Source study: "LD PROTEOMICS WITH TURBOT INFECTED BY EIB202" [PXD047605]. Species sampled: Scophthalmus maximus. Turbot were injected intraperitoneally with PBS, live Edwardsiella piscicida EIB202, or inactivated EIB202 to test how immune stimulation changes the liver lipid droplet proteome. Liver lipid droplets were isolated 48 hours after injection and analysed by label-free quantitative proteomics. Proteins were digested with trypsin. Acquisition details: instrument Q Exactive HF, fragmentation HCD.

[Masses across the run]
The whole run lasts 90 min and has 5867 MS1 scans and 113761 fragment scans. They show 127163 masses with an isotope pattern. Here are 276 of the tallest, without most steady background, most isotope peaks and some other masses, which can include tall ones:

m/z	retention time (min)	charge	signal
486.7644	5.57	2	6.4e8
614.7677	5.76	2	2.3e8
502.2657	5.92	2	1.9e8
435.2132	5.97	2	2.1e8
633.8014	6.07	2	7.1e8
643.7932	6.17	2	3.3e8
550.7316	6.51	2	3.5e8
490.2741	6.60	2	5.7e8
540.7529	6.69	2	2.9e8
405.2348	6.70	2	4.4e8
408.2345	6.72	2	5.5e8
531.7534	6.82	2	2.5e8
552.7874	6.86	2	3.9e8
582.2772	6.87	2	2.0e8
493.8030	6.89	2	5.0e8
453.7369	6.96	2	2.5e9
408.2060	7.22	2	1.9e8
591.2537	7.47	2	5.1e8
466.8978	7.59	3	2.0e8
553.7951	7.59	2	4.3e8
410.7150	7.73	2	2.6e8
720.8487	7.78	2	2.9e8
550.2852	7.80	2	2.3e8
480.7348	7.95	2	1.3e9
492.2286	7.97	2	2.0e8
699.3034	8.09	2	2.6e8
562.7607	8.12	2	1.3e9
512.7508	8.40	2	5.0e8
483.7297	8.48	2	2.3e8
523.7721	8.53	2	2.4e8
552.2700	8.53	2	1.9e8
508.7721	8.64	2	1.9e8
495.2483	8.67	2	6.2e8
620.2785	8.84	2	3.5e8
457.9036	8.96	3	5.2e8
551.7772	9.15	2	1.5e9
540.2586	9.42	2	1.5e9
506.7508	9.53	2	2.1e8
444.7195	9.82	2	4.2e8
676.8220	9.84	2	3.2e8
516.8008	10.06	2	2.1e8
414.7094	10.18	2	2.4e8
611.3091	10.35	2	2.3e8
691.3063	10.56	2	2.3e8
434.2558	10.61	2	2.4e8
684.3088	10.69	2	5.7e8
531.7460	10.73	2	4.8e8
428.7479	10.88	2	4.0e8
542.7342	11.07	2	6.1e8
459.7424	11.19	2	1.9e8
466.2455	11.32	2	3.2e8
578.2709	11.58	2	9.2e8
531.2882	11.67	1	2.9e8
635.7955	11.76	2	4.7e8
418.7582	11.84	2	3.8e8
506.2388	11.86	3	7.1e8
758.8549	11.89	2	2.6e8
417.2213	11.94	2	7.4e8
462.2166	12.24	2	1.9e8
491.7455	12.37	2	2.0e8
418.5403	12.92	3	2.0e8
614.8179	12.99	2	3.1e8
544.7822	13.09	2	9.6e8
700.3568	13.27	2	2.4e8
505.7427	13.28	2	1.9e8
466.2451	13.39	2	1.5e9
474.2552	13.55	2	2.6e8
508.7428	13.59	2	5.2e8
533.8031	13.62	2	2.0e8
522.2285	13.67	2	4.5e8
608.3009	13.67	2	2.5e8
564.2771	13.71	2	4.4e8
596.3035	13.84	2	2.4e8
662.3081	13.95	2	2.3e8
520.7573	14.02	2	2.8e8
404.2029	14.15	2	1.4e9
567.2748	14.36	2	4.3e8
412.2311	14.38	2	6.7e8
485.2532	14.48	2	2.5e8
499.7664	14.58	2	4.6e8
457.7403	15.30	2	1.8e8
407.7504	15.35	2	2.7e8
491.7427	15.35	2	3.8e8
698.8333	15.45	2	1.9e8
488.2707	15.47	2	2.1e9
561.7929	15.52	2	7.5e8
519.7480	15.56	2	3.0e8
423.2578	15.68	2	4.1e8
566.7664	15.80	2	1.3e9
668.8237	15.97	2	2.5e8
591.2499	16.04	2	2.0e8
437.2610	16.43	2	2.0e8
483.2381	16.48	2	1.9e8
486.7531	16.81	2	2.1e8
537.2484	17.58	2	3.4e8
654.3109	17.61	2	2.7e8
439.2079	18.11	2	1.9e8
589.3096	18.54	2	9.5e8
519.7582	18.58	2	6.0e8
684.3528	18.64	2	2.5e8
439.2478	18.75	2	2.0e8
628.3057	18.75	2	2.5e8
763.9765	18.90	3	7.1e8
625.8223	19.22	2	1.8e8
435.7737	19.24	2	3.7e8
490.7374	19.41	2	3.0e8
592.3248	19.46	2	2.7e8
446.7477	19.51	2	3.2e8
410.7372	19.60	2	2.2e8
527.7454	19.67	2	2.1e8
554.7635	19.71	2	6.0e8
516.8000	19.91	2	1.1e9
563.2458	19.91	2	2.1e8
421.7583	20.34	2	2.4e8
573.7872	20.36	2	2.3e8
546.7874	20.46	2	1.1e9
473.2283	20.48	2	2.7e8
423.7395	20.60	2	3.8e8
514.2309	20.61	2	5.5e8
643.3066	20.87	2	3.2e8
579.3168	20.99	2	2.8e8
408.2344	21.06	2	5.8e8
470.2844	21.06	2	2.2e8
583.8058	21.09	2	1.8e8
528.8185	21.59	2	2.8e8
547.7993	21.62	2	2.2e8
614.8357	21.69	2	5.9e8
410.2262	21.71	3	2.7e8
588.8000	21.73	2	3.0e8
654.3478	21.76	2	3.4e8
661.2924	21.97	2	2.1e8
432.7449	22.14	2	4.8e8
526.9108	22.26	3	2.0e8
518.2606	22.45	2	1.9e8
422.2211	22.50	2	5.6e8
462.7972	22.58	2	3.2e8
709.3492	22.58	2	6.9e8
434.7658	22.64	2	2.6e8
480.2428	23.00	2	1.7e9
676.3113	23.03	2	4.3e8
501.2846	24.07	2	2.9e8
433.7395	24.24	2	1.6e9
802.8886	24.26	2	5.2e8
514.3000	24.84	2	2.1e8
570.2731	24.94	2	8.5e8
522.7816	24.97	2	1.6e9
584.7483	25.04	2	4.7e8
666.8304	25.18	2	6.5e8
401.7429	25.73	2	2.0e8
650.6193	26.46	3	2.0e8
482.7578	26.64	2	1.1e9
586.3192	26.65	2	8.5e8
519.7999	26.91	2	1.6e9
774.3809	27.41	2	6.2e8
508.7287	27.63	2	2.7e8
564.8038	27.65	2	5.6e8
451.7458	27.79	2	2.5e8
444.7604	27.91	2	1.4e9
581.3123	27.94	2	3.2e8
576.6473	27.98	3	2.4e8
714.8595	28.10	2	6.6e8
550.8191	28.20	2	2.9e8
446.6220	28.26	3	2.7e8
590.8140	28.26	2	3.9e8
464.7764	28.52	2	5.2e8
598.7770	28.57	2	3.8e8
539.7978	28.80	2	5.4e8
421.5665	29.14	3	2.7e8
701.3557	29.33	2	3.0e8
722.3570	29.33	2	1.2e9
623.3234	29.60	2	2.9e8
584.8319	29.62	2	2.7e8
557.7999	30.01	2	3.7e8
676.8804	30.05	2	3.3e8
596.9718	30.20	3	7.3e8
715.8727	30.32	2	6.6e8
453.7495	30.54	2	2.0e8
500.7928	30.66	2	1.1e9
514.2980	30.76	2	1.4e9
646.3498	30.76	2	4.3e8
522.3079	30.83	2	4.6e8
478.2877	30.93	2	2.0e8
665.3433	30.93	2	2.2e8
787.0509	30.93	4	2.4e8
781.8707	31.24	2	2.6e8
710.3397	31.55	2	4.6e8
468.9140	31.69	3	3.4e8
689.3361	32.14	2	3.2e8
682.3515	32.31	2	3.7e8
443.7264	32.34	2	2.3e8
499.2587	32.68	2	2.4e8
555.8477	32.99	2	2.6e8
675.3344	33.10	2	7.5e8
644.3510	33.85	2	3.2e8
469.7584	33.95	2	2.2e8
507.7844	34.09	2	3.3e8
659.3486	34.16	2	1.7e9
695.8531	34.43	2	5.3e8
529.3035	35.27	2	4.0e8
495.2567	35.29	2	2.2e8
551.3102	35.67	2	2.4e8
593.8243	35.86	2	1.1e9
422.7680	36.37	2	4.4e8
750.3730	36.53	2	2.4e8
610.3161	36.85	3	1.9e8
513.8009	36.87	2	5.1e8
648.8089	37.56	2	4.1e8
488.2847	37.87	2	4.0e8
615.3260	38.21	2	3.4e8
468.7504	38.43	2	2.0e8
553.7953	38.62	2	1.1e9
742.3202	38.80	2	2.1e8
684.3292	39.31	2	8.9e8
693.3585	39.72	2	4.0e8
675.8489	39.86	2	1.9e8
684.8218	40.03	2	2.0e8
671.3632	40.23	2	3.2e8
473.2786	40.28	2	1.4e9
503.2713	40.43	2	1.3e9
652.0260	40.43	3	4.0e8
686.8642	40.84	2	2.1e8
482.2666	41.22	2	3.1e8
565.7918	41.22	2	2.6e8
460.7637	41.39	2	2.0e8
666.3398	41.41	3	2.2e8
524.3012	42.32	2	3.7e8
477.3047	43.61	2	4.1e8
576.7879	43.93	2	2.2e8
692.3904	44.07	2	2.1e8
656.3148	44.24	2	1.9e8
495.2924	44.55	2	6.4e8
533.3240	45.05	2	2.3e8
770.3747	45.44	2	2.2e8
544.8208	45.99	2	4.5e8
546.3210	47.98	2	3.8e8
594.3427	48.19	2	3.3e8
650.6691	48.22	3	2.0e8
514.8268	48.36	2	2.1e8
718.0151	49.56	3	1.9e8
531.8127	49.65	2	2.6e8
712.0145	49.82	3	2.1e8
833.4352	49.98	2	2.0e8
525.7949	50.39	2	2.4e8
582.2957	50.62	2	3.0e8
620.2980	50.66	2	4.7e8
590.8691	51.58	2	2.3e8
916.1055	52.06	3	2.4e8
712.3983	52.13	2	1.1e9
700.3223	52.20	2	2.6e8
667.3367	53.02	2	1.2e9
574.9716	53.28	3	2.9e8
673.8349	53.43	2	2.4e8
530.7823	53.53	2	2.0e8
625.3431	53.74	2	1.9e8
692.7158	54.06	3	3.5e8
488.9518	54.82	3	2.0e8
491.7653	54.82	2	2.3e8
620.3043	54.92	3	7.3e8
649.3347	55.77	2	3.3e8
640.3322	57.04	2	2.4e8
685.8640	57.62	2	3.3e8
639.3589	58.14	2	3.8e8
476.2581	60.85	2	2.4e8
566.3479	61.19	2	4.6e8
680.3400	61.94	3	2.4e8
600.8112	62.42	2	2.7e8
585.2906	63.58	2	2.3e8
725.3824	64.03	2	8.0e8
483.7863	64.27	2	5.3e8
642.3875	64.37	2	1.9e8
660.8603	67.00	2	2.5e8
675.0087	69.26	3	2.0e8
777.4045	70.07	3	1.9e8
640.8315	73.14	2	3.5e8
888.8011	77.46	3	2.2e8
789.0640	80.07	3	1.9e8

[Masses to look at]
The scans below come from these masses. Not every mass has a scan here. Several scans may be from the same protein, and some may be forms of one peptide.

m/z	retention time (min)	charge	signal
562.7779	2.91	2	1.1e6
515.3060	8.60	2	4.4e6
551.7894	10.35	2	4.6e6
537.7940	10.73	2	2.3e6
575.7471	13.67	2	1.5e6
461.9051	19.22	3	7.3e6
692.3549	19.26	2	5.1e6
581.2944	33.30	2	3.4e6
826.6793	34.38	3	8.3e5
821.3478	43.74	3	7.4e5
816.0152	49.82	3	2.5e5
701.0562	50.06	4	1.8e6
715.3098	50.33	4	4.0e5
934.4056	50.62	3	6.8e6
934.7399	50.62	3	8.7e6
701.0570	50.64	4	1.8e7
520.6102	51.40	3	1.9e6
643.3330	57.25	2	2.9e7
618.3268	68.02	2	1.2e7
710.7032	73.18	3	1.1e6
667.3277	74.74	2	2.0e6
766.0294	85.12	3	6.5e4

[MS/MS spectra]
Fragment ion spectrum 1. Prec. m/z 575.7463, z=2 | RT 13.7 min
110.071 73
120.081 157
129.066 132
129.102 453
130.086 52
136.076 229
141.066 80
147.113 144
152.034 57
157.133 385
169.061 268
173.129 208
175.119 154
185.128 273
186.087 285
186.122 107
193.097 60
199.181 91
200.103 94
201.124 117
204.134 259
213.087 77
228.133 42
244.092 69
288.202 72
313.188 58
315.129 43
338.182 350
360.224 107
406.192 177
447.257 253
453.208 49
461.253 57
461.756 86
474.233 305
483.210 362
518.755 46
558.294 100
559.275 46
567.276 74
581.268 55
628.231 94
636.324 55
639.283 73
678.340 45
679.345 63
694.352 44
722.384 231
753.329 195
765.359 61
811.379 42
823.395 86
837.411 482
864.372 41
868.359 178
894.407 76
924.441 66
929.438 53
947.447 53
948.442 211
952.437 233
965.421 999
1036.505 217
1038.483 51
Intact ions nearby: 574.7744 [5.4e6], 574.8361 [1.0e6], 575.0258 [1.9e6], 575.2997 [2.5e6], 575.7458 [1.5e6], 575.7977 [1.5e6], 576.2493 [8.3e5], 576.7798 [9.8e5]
Possible identities:
* GQPDNWDYR	90%
Annotated peaks:
136.076: Imm-Y
169.061: b2-NH3
175.119: y1
186.087: b2
338.182: y2
453.208: y3
483.210: y7++
628.231: int. PDNWD
639.283: y4
753.329: y5
868.359: y6
965.421: y7
Probably mixed in: LAQDFQSGVGK [z=2] - y1 147.113, b2 185.128, y2 204.134, b3 313.188, y4 360.224, y5 447.257, y7 722.384, y8 837.411, y10 1036.505

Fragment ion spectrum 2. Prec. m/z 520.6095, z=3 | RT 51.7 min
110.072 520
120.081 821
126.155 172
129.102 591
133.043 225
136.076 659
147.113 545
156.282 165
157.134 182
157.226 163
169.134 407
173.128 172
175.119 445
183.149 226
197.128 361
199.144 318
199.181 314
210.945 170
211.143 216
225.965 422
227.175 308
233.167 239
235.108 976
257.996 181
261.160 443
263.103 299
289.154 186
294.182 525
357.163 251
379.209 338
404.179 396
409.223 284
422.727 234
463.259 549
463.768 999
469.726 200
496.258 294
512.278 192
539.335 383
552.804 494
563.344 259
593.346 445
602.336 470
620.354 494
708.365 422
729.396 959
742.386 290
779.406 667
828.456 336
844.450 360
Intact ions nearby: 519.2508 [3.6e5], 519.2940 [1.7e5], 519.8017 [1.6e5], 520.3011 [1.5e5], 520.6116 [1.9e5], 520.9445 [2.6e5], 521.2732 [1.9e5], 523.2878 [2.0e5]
Possible identities:
* C[Carbamidomethyl]PVVIFSHGLGAFR	99%
Annotated peaks:
110.072: Imm-H
120.081: Imm-F
133.043: a1
175.119: y1
357.163: b3
379.209: y7++
422.727: y8++
496.258: y9++
552.804: y10++
602.336: y11++
620.354: y6
844.450: y8

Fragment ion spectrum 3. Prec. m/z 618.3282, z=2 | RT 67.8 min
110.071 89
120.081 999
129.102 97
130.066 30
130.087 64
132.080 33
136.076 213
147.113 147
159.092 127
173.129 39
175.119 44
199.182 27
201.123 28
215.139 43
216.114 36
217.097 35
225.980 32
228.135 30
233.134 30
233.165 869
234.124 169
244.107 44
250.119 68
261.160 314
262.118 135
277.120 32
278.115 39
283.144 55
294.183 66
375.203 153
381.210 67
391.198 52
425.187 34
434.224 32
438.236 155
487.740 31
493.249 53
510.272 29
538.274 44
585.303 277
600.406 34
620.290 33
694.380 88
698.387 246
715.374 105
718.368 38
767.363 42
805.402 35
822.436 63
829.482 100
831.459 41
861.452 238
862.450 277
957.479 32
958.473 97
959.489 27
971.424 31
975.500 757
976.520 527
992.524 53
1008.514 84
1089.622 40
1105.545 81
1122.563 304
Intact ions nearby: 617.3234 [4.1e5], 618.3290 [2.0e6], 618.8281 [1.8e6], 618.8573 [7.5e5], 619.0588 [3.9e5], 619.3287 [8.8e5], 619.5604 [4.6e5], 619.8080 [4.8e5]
Possible identities:
* IFNYLFGSFK	99%
Annotated peaks:
120.081: Imm-F
129.102: y1-H2O
130.087: y1-NH3
136.076: Imm-Y
147.113: y1
233.165: a2
234.124: int. FN-CO
250.119: int. NY-CO
261.160: b2
262.118: int. FN
278.115: int. NY
294.183: y2
375.203: b3
381.210: y3
391.198: int. NYL
438.236: y4
585.303: y5
698.387: y6
861.452: y7
957.479: y8-H2O
958.473: y8-NH3
975.500: y8
1105.545: y9-NH3
1122.563: y9
Probably mixed in: GGIWQFLTGEK [z=2] - b3 228.135, y4 434.224, y6 694.380, y7 822.436, y8 1008.514

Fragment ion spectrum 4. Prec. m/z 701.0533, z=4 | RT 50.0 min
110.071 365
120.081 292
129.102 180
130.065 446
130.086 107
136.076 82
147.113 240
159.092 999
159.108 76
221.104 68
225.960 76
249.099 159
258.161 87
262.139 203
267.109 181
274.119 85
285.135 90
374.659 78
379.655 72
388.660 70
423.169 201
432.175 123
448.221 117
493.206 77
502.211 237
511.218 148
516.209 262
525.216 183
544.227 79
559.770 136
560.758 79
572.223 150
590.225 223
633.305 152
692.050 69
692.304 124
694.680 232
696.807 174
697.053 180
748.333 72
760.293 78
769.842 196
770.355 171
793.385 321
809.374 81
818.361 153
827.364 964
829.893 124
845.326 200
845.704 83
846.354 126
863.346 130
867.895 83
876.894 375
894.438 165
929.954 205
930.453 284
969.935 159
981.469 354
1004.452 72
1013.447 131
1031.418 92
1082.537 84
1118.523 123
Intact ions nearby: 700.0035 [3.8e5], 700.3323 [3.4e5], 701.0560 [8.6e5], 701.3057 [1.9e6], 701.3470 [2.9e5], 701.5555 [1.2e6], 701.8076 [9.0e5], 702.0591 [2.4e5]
Possible identities:
* EHEGHWSWVDGTDFHSTPTFWDK	99%
Annotated peaks:
110.071: Imm-H
120.081: Imm-F
129.102: y1-H2O
130.086: y1-NH3
147.113: y1
159.092: Imm-W
249.099: b2-H2O
262.139: y2
267.109: b2
274.119: int. WS
285.135: int. FH
379.655: b6-H2O++
388.660: b6++
423.169: b7-H2O++
432.175: b7++
448.221: y3
516.209: b8-H2O++
525.216: b8++
559.770: y9++
572.223: b5-H2O
590.225: b5
633.305: y10++
696.807: p-NH3++++
697.053: p-NH3++++ M+1
769.842: y13++
793.385: y6
818.361: y14-H2O++
827.364: y14++
845.326: b7-H2O
845.704: y21+++
863.346: b7
867.895: y15-H2O++
876.894: y15++
894.438: y7
969.935: y16++
981.469: y8
1004.452: y17-H2O++
1013.447: y17++
1031.418: b8-H2O
1118.523: y9

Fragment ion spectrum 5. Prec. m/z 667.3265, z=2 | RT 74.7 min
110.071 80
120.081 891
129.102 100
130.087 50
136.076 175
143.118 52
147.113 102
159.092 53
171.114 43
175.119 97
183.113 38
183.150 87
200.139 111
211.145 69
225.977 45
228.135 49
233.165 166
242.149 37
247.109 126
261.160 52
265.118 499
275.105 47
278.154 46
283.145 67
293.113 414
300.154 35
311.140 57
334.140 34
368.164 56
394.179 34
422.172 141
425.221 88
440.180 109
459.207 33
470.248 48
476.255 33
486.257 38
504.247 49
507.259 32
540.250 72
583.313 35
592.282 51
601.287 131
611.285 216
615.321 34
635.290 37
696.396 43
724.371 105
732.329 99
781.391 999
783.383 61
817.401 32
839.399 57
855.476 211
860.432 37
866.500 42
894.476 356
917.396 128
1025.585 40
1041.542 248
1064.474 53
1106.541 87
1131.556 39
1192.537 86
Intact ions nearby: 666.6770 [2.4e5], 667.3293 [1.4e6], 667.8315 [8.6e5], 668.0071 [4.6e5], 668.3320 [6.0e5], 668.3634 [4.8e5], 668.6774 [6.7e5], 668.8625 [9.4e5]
Possible identities:
* EYFIGLADFMK	99%
Annotated peaks:
120.081: Imm-F
129.102: y1-H2O
130.087: y1-NH3
136.076: Imm-Y
143.118: int. IG-CO
147.113: y1
171.114: int. IG
233.165: int. FI-CO
242.149: int. GLA
261.160: int. FI
265.118: a2
275.105: b2-H2O
278.154: y2
283.145: int. YF-CO
293.113: b2
300.154: int. LAD
311.140: int. YF
334.140: int. ADF
422.172: b3-H2O
425.221: y3
440.180: b3
540.250: y4
592.282: b5-H2O
611.285: y5
724.371: y6
781.391: y7
894.476: y8
1041.542: y9
Probably mixed in: LPITGDVIGAFGQMMSAHR [z=3] - y1 175.119, b2 211.145, y4 470.248, y5 601.287, b7 696.396, y6 732.329, b9 866.500, y9 1064.474, y11 1192.537

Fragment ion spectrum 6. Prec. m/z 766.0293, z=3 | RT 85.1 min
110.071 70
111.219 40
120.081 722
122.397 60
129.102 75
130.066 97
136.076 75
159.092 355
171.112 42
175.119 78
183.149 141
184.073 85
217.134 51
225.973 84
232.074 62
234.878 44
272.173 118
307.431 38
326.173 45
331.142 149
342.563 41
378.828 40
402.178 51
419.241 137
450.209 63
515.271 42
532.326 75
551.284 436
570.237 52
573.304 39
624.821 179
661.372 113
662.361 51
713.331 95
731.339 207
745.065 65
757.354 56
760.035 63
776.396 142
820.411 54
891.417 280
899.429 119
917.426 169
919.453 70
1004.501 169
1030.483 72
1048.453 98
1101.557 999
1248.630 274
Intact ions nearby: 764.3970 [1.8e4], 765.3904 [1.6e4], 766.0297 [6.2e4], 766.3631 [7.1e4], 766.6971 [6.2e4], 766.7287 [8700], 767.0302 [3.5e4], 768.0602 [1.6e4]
Possible identities:
* C[Carbamidomethyl]AVALDTWMFPLDDEIFPR	99%
Annotated peaks:
120.081: Imm-F
159.092: Imm-W
171.112: int. AV
175.119: y1
232.074: b2
272.173: y2
326.173: int. PLD
331.142: b3
402.178: b4
419.241: y3
515.271: b5
532.326: y4
551.284: y9++
570.237: int. PLDDE
624.821: y10++
661.372: y5
713.331: b7-H2O
731.339: b7
760.035: p-H2O+++
776.396: y6
891.417: y7
917.426: b8
1004.501: y8
1048.453: b9
1101.557: y9
1248.630: y10

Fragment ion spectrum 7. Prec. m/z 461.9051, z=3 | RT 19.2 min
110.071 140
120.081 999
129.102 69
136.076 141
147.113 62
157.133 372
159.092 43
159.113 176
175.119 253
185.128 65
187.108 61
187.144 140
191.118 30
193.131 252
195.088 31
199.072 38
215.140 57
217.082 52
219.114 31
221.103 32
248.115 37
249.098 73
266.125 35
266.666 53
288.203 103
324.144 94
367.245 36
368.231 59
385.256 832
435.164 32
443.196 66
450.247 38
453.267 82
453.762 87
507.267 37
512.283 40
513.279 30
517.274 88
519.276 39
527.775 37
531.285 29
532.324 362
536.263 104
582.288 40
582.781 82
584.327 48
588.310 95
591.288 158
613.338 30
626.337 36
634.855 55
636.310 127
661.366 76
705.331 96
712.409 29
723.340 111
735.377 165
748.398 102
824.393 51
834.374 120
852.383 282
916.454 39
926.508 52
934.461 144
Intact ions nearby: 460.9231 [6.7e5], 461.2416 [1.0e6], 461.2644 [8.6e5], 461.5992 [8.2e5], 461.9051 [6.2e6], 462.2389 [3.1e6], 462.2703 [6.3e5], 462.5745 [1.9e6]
Possible identities:
* ALQHGESEFPLR	99%
Annotated peaks:
110.071: Imm-H
120.081: Imm-F
157.133: a2
175.119: y1
185.128: b2
193.131: y3++
195.088: int. HG
199.072: int. ES-H2O
217.082: int. ES
266.125: int. QH
266.666: y4++
288.203: y2
367.245: y3-H2O
368.231: y3-NH3
385.256: y3
450.247: b4
507.267: b5
532.324: y4
536.263: y9++
591.288: y10-H2O++
636.310: b6
661.366: y5
705.331: b7-H2O
723.340: b7
748.398: y6
824.393: a8
834.374: b8-H2O
852.383: b8
916.454: y8-H2O
934.461: y8

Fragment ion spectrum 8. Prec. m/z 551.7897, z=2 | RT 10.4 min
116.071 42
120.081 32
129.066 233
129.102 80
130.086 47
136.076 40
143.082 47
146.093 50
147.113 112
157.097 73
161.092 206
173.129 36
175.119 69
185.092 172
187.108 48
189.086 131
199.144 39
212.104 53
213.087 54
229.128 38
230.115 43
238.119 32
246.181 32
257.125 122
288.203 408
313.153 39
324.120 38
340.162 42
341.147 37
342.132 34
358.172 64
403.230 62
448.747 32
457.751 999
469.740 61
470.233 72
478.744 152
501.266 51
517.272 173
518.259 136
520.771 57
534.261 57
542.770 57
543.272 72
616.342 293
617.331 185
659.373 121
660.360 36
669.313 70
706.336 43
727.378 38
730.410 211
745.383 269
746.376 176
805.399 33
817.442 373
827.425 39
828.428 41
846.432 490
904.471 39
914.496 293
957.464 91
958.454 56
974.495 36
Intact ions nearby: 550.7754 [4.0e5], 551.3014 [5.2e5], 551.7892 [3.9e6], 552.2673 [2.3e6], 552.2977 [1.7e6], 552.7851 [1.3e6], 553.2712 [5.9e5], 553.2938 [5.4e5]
Possible identities:
* TSPSAGENLVK	99%
Annotated peaks:
129.102: y1-H2O
130.086: y1-NH3
147.113: y1
161.092: a2
189.086: b2
246.181: y2
313.153: int. PSAG
448.747: y9-H2O++
457.751: y9++
501.266: y10++
543.272: p-NH3++
659.373: y6
730.410: y7
817.442: y8
914.496: y9
Probably mixed in: GAQTEVNDLR [z=2] - b2 129.066, y1 175.119, b3 257.125, y2 288.203, b4 358.172, y3 403.230, y4 517.272, y5 616.342, y6 745.383, y7 846.432, y8 974.495

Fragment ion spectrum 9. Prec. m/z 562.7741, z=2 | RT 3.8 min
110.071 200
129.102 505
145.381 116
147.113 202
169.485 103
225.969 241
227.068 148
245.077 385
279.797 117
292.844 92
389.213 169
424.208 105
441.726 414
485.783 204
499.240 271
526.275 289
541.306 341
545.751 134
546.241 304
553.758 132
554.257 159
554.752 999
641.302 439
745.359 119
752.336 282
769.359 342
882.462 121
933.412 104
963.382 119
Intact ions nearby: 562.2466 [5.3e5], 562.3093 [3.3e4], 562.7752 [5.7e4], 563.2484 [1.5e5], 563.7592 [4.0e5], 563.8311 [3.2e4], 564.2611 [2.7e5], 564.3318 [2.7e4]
Possible identities: no confident match

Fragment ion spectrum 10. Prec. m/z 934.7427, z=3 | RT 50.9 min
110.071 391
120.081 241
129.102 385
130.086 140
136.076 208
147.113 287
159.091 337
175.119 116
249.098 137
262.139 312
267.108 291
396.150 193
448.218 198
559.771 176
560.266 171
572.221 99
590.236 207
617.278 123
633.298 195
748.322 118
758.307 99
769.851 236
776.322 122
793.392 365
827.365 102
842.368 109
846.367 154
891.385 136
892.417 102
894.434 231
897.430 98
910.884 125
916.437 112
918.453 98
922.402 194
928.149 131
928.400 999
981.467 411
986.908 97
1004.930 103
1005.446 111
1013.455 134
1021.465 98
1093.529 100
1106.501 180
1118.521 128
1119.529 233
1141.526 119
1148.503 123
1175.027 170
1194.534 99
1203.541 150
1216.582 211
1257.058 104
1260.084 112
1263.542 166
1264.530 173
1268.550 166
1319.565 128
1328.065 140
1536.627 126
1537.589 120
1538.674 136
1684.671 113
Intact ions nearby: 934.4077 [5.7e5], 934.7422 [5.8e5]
Possible identities:
* EHEGHWSWVDGTDFHSTPTFWDK picked at isotope +1	99%
Annotated peaks:
110.071: Imm-H
120.081: Imm-F
129.102: y1-H2O
130.086: y1-NH3
147.113: y1
159.091: Imm-W
249.098: b2-H2O
262.139: y2
267.108: b2
396.150: b3
448.218: y3
559.771: y9++
572.221: b5-H2O
590.236: b5
633.298: y10++
748.322: a6
758.307: b6-H2O
769.851: y13++
776.322: b6
793.392: y6
827.365: y14++
894.434: y7
910.884: b15++
928.400: p-H2O+++
981.467: y8
1004.930: b17++
1013.455: y17++
1106.501: y18++
1118.521: y9
1119.529: y9 M+1
1148.503: b9
1175.027: y19++
1194.534: y20-H2O++
1203.541: y20++
1263.542: b10
1328.065: b22++
1536.627: b13
1538.674: y13

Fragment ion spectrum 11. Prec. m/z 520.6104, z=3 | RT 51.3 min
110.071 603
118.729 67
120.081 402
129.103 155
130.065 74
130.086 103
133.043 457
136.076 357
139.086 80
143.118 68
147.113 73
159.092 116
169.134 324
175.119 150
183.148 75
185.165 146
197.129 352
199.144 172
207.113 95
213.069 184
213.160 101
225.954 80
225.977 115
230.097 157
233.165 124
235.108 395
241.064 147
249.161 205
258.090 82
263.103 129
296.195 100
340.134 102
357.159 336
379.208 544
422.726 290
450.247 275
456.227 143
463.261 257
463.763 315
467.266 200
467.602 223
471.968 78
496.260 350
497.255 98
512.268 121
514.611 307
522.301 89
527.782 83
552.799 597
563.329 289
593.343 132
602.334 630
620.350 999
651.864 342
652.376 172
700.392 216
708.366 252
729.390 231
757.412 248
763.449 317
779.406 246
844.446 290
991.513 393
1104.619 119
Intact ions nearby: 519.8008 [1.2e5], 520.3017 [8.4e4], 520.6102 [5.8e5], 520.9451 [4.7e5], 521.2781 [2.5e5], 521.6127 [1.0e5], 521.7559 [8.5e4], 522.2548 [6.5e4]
The same precursor as scan 2 and at about the same time. Recurring here: that scan's y1, y6, y7++, y8, y8++, y9++, y10++ and y11++.
Possible identities:
* C[Carbamidomethyl]PVVIFSHGLGAFR	99%
Annotated peaks:
110.071: Imm-H
120.081: Imm-F
133.043: a1
169.134: int. PV-CO
175.119: y1
185.165: int. VI-CO
197.129: int. PV
199.144: int. VV
207.113: int. FS-CO
213.160: int. VI
230.097: a2
235.108: int. FS
258.090: b2
296.195: int. PVV
357.159: b3
379.208: y7++
422.726: y8++
450.247: y4
456.227: b4
467.266: y13+++
467.602: y13+++ M+1
496.260: y9++
514.611: p-H2O+++
552.799: y10++
563.329: y5
602.334: y11++
620.350: y6
651.864: y12++
700.392: y13++
757.412: y7
844.446: y8
991.513: y9

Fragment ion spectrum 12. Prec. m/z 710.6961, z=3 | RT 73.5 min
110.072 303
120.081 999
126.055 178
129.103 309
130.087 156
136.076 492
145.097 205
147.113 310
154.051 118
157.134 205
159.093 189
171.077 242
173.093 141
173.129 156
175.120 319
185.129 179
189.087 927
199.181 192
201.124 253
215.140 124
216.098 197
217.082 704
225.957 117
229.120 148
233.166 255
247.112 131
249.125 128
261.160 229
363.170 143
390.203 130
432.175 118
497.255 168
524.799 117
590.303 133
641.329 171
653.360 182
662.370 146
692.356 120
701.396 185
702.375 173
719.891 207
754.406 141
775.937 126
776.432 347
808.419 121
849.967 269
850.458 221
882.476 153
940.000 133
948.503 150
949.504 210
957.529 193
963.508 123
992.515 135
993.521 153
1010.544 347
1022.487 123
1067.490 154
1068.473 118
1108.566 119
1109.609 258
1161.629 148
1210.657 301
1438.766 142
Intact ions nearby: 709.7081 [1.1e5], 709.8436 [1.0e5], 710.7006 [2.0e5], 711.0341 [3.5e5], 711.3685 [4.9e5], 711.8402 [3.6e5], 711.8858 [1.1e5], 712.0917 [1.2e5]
Possible identities: no peptide assigned

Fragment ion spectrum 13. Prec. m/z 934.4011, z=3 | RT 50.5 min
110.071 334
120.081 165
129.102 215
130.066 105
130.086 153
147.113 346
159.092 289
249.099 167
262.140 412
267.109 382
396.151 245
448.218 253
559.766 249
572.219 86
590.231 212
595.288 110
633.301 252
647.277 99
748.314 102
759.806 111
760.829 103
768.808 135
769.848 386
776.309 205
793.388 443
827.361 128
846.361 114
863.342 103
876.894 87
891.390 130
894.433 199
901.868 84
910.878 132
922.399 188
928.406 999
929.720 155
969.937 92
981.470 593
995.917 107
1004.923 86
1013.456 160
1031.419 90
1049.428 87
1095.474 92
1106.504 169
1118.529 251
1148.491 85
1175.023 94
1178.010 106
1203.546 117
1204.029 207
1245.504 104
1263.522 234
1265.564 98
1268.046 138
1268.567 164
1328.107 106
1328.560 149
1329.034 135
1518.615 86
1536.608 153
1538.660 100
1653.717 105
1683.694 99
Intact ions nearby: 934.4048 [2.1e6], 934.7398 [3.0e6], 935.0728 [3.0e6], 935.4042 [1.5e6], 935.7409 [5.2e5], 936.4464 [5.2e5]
The same neutral mass as scan 4, at another charge. The peaks in common include that scan's y9, y9++, y10++, y13++, y14++, y15++, y16++ and y17++.
Possible identities:
* EHEGHWSWVDGTDFHSTPTFWDK	99%
Annotated peaks:
110.071: Imm-H
120.081: Imm-F
129.102: y1-H2O
130.086: y1-NH3
147.113: y1
159.092: Imm-W
249.099: b2-H2O
262.140: y2
267.109: b2
396.151: b3
448.218: y3
559.766: y9++
572.219: b5-H2O
590.231: b5
595.288: y4
633.301: y10++
748.314: a6
759.806: b13-H2O++
768.808: b13++
769.848: y13++
776.309: b6
793.388: y6
827.361: y14++
863.342: b7
876.894: y15++
891.390: y22+++
894.433: y7
901.868: b15-H2O++
910.878: b15++
928.406: p-H2O+++
969.937: y16++
981.470: y8
995.917: b17-H2O++
1004.923: b17++
1013.456: y17++
1031.419: b8-H2O
1049.428: b8
1106.504: y18++
1118.529: y9
1148.491: b9
1175.023: y19++
1203.546: y20++
1245.504: b10-H2O
1263.522: b10
1268.046: y21++
1518.615: b13-H2O
1536.608: b13
1653.717: y14
1683.694: b14

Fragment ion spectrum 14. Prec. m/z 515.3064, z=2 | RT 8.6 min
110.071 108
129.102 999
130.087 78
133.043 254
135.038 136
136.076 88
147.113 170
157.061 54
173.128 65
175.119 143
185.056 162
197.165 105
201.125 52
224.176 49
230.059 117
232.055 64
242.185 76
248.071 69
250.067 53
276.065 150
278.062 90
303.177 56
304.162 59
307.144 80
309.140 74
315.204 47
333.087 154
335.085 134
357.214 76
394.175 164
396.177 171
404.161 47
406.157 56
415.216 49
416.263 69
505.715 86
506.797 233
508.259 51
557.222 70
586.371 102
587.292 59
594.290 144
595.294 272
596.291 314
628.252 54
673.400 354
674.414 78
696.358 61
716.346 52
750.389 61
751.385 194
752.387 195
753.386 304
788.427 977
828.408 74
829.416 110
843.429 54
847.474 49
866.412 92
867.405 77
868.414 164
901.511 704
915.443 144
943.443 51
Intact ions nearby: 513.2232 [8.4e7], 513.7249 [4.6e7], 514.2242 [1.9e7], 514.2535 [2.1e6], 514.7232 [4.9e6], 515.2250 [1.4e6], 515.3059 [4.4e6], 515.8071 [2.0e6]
Possible identities:
* KLDSAVIQR	99%
Annotated peaks:
175.119: y1
224.176: b2-H2O
242.185: b2
303.177: y2
357.214: b3
416.263: y3
506.797: p-NH3++
586.371: y5
673.400: y6
788.427: y7
901.511: y8

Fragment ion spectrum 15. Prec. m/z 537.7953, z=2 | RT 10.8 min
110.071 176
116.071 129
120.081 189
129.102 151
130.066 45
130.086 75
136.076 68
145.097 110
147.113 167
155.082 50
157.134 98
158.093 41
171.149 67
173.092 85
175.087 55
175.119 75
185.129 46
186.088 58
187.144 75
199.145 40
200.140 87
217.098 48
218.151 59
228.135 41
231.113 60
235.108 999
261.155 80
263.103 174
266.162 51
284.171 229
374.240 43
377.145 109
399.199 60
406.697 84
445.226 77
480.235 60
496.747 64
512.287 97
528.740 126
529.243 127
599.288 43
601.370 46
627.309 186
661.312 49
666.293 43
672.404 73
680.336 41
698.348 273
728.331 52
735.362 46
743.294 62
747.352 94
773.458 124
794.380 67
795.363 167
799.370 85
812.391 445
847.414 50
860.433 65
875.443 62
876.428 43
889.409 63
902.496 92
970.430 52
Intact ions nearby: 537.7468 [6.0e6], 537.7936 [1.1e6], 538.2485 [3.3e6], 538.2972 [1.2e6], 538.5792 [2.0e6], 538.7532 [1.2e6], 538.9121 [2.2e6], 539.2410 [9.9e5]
Possible identities:
* ATETANIINK	90%
Annotated peaks:
129.102: y1-H2O
130.086: y1-NH3
145.097: a2
147.113: y1
155.082: b2-H2O
173.092: b2
261.155: y2
374.240: y3
601.370: y5
672.404: y6
773.458: y7
902.496: y8
Probably mixed in: DFNADIDHK [z=2] - b2 263.103, y2 284.171, b3 377.145, y3 399.199, y4 512.287, y5 627.309, y6 698.348, y7 812.391

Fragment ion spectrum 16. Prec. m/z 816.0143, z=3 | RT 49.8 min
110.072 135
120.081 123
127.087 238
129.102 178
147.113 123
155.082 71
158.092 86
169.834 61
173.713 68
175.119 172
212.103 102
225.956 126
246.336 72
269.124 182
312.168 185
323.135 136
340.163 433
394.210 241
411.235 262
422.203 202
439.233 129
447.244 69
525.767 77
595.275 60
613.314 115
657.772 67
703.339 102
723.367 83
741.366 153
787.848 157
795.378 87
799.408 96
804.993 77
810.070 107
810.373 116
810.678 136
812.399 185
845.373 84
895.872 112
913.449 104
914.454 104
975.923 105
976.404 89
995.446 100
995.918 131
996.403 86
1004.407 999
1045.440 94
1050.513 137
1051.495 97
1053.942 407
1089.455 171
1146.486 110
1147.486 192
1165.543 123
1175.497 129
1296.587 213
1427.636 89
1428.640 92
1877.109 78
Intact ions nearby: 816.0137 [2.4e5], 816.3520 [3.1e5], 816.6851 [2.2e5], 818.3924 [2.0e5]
Possible identities:
* GPNAVGC[Carbamidomethyl]TDFMMDHTAQGSFFR	99%
Annotated peaks:
110.072: Imm-H
120.081: Imm-F
127.087: a2
155.082: b2
158.092: y1-NH3
175.119: y1
212.103: int. PN
269.124: b3
312.168: a4
323.135: b4-NH3
340.163: b4
411.235: a5
422.203: b5-NH3
439.233: b5
525.767: y9++
613.314: y5
723.367: y6-H2O
741.366: y6
787.848: y13++
795.378: y7-NH3
812.399: y7
845.373: y14++
895.872: y15++
913.449: y8
914.454: y8 M+1
1004.407: y17++
1045.440: y18-NH3++
1050.513: y9
1053.942: y18++
1089.455: y19++
1146.486: y20++
1165.543: y10
1296.587: y11
1427.636: y12
1428.640: y12 M+1

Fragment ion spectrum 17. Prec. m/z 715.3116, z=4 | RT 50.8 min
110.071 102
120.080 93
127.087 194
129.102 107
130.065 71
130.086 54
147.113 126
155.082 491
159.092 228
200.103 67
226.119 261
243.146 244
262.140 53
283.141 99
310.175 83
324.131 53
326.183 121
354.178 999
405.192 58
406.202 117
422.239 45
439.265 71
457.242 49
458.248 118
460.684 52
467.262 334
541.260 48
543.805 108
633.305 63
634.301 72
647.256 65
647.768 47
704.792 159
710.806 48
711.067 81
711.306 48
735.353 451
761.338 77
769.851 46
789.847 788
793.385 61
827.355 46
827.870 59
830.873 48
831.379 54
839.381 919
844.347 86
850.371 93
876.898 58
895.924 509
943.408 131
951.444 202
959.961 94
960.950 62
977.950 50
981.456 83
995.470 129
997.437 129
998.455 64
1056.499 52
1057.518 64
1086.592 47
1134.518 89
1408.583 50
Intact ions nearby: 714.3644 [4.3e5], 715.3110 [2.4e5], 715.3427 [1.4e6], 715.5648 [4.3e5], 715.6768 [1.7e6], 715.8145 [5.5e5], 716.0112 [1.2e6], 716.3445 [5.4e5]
Possible identities:
* EH[Carbamidomethyl]EGHWSWVDGTDFHSTPTFWDK	45%
* EHEGH[Carbamidomethyl]WSWVDGTDFHSTPTFWDK	10%
* E[Carbamidomethyl]HEGHWSWVDGTDFHSTPTFWDK	10%
Annotated peaks for the leading candidate:
110.071: Imm-H
120.080: Imm-F
129.102: y1-H2O
130.086: y1-NH3
147.113: y1
159.092: Imm-W
262.140: y2
324.131: b2
460.684: b7++
633.305: y10++
647.256: b5
710.806: p-H2O++++
711.067: p-NH3++++
761.338: y13-NH3++
769.851: y13++
793.385: y6
827.355: y14++
876.898: y15++
960.950: y16-H2O++
981.456: y8

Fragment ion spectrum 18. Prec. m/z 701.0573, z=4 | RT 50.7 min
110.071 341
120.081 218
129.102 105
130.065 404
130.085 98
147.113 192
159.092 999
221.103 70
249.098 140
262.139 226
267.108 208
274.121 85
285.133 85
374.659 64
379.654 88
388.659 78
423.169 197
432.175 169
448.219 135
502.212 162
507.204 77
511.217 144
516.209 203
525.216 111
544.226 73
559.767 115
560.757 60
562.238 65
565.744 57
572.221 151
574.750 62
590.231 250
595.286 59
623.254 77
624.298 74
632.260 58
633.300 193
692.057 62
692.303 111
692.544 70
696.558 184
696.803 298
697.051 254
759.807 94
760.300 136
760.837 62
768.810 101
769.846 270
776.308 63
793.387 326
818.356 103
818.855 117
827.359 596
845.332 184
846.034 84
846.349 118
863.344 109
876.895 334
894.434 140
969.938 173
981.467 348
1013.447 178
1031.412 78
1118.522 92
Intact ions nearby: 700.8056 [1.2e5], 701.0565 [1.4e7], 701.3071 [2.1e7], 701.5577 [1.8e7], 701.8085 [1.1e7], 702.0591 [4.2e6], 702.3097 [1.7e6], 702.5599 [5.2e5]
The same precursor as scan 4. Shared peaks include scan 4's y9, y9++, y10++, y13++, y14++, y15++, y16++ and y17++.
Possible identities:
* EHEGHWSWVDGTDFHSTPTFWDK	99%
Annotated peaks:
110.071: Imm-H
120.081: Imm-F
129.102: y1-H2O
130.085: y1-NH3
147.113: y1
159.092: Imm-W
249.098: b2-H2O
262.139: y2
267.108: b2
274.121: int. WS
285.133: int. FH
379.654: b6-H2O++
388.659: b6++
423.169: b7-H2O++
432.175: b7++
448.219: y3
516.209: b8-H2O++
525.216: b8++
559.767: y9++
562.238: a5
565.744: b9-H2O++
572.221: b5-H2O
574.750: b9++
590.231: b5
595.286: y4
623.254: b10-H2O++
624.298: y10-H2O++
632.260: b10++
633.300: y10++
696.558: p-H2O++++
696.803: p-NH3++++
697.051: p-NH3++++ M+1
759.807: b13-H2O++
760.837: y13-H2O++
768.810: b13++
769.846: y13++
776.308: b6
793.387: y6
818.356: y14-H2O++
818.855: y14-NH3++
827.359: y14++
845.332: b7-H2O
863.344: b7
876.895: y15++
894.434: y7
969.938: y16++
981.467: y8
1013.447: y17++
1031.412: b8-H2O
1118.522: y9

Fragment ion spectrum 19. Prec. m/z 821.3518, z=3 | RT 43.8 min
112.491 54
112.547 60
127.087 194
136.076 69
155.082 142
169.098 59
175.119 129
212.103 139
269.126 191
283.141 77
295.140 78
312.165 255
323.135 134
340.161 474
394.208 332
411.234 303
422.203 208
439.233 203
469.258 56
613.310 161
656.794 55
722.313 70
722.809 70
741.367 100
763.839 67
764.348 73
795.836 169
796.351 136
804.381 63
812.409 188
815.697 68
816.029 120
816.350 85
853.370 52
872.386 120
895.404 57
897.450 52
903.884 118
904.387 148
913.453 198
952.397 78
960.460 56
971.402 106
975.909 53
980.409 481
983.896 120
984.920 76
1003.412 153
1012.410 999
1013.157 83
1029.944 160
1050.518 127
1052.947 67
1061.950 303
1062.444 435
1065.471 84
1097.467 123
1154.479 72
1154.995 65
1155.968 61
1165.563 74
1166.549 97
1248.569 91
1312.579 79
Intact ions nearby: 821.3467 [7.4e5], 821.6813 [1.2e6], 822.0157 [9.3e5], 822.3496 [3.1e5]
Compared with scan 16, this peptide measures about 16.01 Da heavier. Recurring here: that scan's b4, b5, y1, y5, y6, y7, y8 and y9. Moved by the same mass, divided by the ion's charge: that scan's y11 to 1312.579, y13++ to 795.836, y14++ to 853.370, y15++ to 903.884, y17++ to 1012.410.
Possible identities:
* GPNAVGC[Carbamidomethyl]TDFMM[Oxidation]DHTAQGSFFR	98%
Annotated peaks:
127.087: a2
155.082: b2
175.119: y1
212.103: int. PN
269.126: b3
283.141: int. PNA
312.165: a4
323.135: b4-NH3
340.161: b4
411.234: a5
422.203: b5-NH3
439.233: b5
469.258: y3
613.310: y5
656.794: y11++
722.313: y12++
722.809: y12++ M+1
741.367: y6
795.836: y13++
812.409: y7
853.370: y14++
903.884: y15++
904.387: y15++ M+1
913.453: y8
980.409: y17-CH4SO++
983.896: y16++
1003.412: y17-H2O++
1012.410: y17++
1029.944: y18-CH4SO++
1050.518: y9
1052.947: y18-H2O++
1061.950: y18++
1062.444: y18++ M+1
1065.471: y19-CH4SO++
1097.467: y19++
1154.479: y20++
1312.579: y11

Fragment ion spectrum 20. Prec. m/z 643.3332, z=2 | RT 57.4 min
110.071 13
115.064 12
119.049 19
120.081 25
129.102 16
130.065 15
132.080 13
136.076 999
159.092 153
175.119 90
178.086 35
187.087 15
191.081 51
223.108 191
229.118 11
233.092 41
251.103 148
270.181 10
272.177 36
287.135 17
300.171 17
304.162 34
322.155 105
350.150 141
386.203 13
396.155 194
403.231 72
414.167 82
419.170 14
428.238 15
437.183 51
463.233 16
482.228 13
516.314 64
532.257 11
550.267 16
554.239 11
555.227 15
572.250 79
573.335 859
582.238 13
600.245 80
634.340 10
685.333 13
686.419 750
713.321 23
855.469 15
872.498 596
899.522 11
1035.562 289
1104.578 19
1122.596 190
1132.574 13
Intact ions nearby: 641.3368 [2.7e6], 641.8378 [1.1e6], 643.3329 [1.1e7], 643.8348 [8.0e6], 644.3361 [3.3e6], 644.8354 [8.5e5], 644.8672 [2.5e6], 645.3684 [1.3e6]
Possible identities:
* YSYWIGLVER	99%
Annotated peaks:
136.076: Imm-Y
159.092: Imm-W
175.119: y1
223.108: a2
229.118: int. VE
233.092: b2-H2O
251.103: b2
270.181: int. GLV
272.177: int. WI-CO
287.135: y2-NH3
300.171: int. WI
304.162: y2
322.155: int. YW-CO
350.150: int. YW
386.203: y3-NH3
396.155: b3-H2O
403.231: y3
414.167: b3
419.170: int. SYW-H2O
428.238: y7-NH3++
437.183: int. SYW
463.233: int. YWI
516.314: y4
550.267: int. SYWI
572.250: a4
573.335: y5
582.238: b4-H2O
600.245: b4
686.419: y6
855.469: y7-NH3
872.498: y7
1035.562: y8
1104.578: y9-H2O
1122.596: y9

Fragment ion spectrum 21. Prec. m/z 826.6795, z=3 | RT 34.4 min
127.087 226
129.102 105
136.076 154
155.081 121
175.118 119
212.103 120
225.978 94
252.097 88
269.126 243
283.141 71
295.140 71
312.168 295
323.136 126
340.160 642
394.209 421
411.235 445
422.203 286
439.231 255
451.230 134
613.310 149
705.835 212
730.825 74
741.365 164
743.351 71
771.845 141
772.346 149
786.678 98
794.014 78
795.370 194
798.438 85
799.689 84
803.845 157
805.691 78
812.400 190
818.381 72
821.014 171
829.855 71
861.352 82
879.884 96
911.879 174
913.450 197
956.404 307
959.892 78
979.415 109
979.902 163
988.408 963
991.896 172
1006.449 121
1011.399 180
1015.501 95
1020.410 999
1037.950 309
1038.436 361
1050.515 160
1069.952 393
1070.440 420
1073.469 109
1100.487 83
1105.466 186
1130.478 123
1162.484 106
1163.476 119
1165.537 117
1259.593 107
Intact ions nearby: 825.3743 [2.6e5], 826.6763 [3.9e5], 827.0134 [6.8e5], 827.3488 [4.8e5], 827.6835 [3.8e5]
Compared with scan 19, this peptide measures about 15.98 Da heavier. Shared peaks include scan 19's b4, b5, y1, y5, y6, y7, y8 and y9. Moved by the same mass, divided by the ion's charge: that scan's y13++ to 803.845, y14++ to 861.352, y15++ to 911.879, y16++ to 991.896, y17++ to 1020.410.
Possible identities:
* GPNAVGC[Carbamidomethyl]TDFM[Oxidation]M[Oxidation]DHTAQGSFFR	99%
Annotated peaks:
127.087: a2
155.081: b2
175.118: y1
212.103: int. PN
252.097: b3-NH3
269.126: b3
283.141: int. PNA
312.168: a4
323.136: b4-NH3
340.160: b4
411.235: a5
422.203: b5-NH3
439.231: b5
613.310: y5
741.365: y6
771.845: y13-CH4SO++
772.346: y13-CH4SO++ M+1
795.370: y7-NH3
803.845: y13++
812.400: y7
821.014: p-NH3+++
861.352: y14++
879.884: y15-CH4SO++
911.879: y15++
913.450: y8
959.892: y16-CH4SO++
988.408: y17-CH4SO++
991.896: y16++
1011.399: y17-H2O++
1020.410: y17++
1050.515: y9
1069.952: y18++
1105.466: y19++
1130.478: y20-CH4SO++
1162.484: y20++
1165.537: y10

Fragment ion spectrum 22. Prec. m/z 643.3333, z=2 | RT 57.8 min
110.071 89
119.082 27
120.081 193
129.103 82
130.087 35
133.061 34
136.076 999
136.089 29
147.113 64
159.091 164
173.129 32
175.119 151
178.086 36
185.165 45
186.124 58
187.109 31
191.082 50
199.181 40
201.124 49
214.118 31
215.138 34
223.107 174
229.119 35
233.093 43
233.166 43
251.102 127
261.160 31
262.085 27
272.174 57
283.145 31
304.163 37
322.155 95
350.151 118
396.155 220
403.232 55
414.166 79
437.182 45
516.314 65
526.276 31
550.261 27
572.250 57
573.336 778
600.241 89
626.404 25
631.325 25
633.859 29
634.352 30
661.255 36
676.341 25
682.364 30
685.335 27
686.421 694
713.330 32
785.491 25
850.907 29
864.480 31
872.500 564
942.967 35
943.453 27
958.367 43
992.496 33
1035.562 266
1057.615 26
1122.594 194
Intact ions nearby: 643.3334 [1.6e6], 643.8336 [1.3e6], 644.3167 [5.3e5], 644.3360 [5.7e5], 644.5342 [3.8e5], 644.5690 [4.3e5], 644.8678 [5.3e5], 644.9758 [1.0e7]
Same precursor as scan 20 and at about the same time. Shared peaks include that scan's y2, y3, y4, y5, y6, y7, y8 and y9.
Possible identities:
* YSYWIGLVER	99%
Annotated peaks:
136.076: Imm-Y
159.091: Imm-W
175.119: y1
201.124: int. VE-CO
223.107: a2
229.119: int. VE
233.093: b2-H2O
251.102: b2
304.163: y2
322.155: int. YW-CO
350.151: int. YW
396.155: b3-H2O
403.232: y3
414.166: b3
437.182: int. SYW
516.314: y4
572.250: a4
573.336: y5
600.241: b4
685.335: a5
686.421: y6
713.330: b5
872.500: y7
1035.562: y8
1122.594: y9

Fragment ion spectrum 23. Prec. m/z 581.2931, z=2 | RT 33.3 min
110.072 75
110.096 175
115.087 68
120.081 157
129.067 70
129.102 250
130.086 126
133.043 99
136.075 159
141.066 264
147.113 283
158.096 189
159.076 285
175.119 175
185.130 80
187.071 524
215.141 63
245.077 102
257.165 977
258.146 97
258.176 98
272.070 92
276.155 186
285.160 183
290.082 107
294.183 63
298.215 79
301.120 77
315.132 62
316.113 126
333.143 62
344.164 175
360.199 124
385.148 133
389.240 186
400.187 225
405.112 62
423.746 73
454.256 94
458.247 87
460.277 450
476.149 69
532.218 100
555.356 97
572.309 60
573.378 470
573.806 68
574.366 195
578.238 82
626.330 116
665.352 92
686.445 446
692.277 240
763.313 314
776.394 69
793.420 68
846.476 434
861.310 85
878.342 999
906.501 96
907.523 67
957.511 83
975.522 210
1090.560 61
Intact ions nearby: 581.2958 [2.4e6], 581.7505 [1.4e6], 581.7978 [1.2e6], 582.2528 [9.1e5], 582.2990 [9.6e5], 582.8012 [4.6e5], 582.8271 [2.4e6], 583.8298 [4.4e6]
Possible identities:
* ADEC[Carbamidomethyl]ILALEK	99%
Annotated peaks:
129.102: y1-H2O
130.086: y1-NH3
133.043: Imm-C(cam)
147.113: y1
159.076: a2
187.071: b2
258.146: y2-H2O
276.155: y2
298.215: int. ILA
316.113: b3
389.240: y3
423.746: y7++
458.247: int. C[Carbamidomethyl]ILA
460.277: y4
476.149: b4
555.356: y5-H2O
686.445: y6
846.476: y7
957.511: y8-H2O
975.522: y8

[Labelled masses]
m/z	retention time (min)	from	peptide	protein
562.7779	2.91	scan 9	unassigned	-
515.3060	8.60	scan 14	KLDSAVIQR	pla2g7
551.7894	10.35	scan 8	TSPSAGENLVK	pla2g7
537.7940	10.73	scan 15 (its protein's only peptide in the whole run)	ATETANIINK	PGAM5 (rests on one peptide)
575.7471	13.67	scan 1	GQPDNWDYR	Putative C-type lectin domain family 4 member E-like isoform 2 (A0A2U9BSD5)
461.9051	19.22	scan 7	ALQHGESEFPLR	pla2g7
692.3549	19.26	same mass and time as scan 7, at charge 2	ALQHGESEFPLR	pla2g7
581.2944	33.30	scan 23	ADEC[Carbamidomethyl]ILALEK	pla2g7
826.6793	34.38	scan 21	GPNAVGC[Carbamidomethyl]TDFM[Oxidation]M[Oxidation]DHTAQGSFFR	pla2g7
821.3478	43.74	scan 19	GPNAVGC[Carbamidomethyl]TDFMM[Oxidation]DHTAQGSFFR	pla2g7
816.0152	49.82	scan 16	GPNAVGC[Carbamidomethyl]TDFMMDHTAQGSFFR	pla2g7
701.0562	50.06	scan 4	EHEGHWSWVDGTDFHSTPTFWDK	Putative C-type lectin domain family 4 member E-like isoform 2 (A0A2U9BSD5)
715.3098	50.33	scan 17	EH[Carbamidomethyl]EGHWSWVDGTDFHSTPTFWDK (only a guess)	Putative C-type lectin domain family 4 member E-like isoform 2 (A0A2U9BSD5), if the peptide is right
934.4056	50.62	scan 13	EHEGHWSWVDGTDFHSTPTFWDK	Putative C-type lectin domain family 4 member E-like isoform 2 (A0A2U9BSD5)
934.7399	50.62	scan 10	EHEGHWSWVDGTDFHSTPTFWDK picked at isotope +1	Putative C-type lectin domain family 4 member E-like isoform 2 (A0A2U9BSD5)
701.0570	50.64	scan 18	EHEGHWSWVDGTDFHSTPTFWDK	Putative C-type lectin domain family 4 member E-like isoform 2 (A0A2U9BSD5)
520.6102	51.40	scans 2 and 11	C[Carbamidomethyl]PVVIFSHGLGAFR	pla2g7
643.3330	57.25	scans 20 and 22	YSYWIGLVER	Putative C-type lectin domain family 4 member E-like isoform 2 (A0A2U9BSD5)
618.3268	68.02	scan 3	IFNYLFGSFK	pla2g7
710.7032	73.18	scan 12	unassigned	-
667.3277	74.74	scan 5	EYFIGLADFMK	pla2g7
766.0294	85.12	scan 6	C[Carbamidomethyl]AVALDTWMFPLDDEIFPR	pla2g7

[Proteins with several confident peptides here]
- Scans 1, 4, 10, 13, 18, 20 and 22: 3 peptides of Putative C-type lectin domain family 4 member E-like isoform 2 (SMAX5B_018784, A0A2U9BSD5). These scans cover residues 160-201 of its 240 residues. Scan 17 may belong here too.
- Scans 2, 3, 5, 6, 7, 8, 11, 14, 16, 19, 21 and 23: 9 peptides of Platelet-activating factor acetylhydrolase (pla2g7, A0A8D2ZTB0). These scans cover residues 48-69, 90-100, 109-118, 133-146, 195-205, 212-223, 231-240, 296-314 and 338-346 of its 434 residues.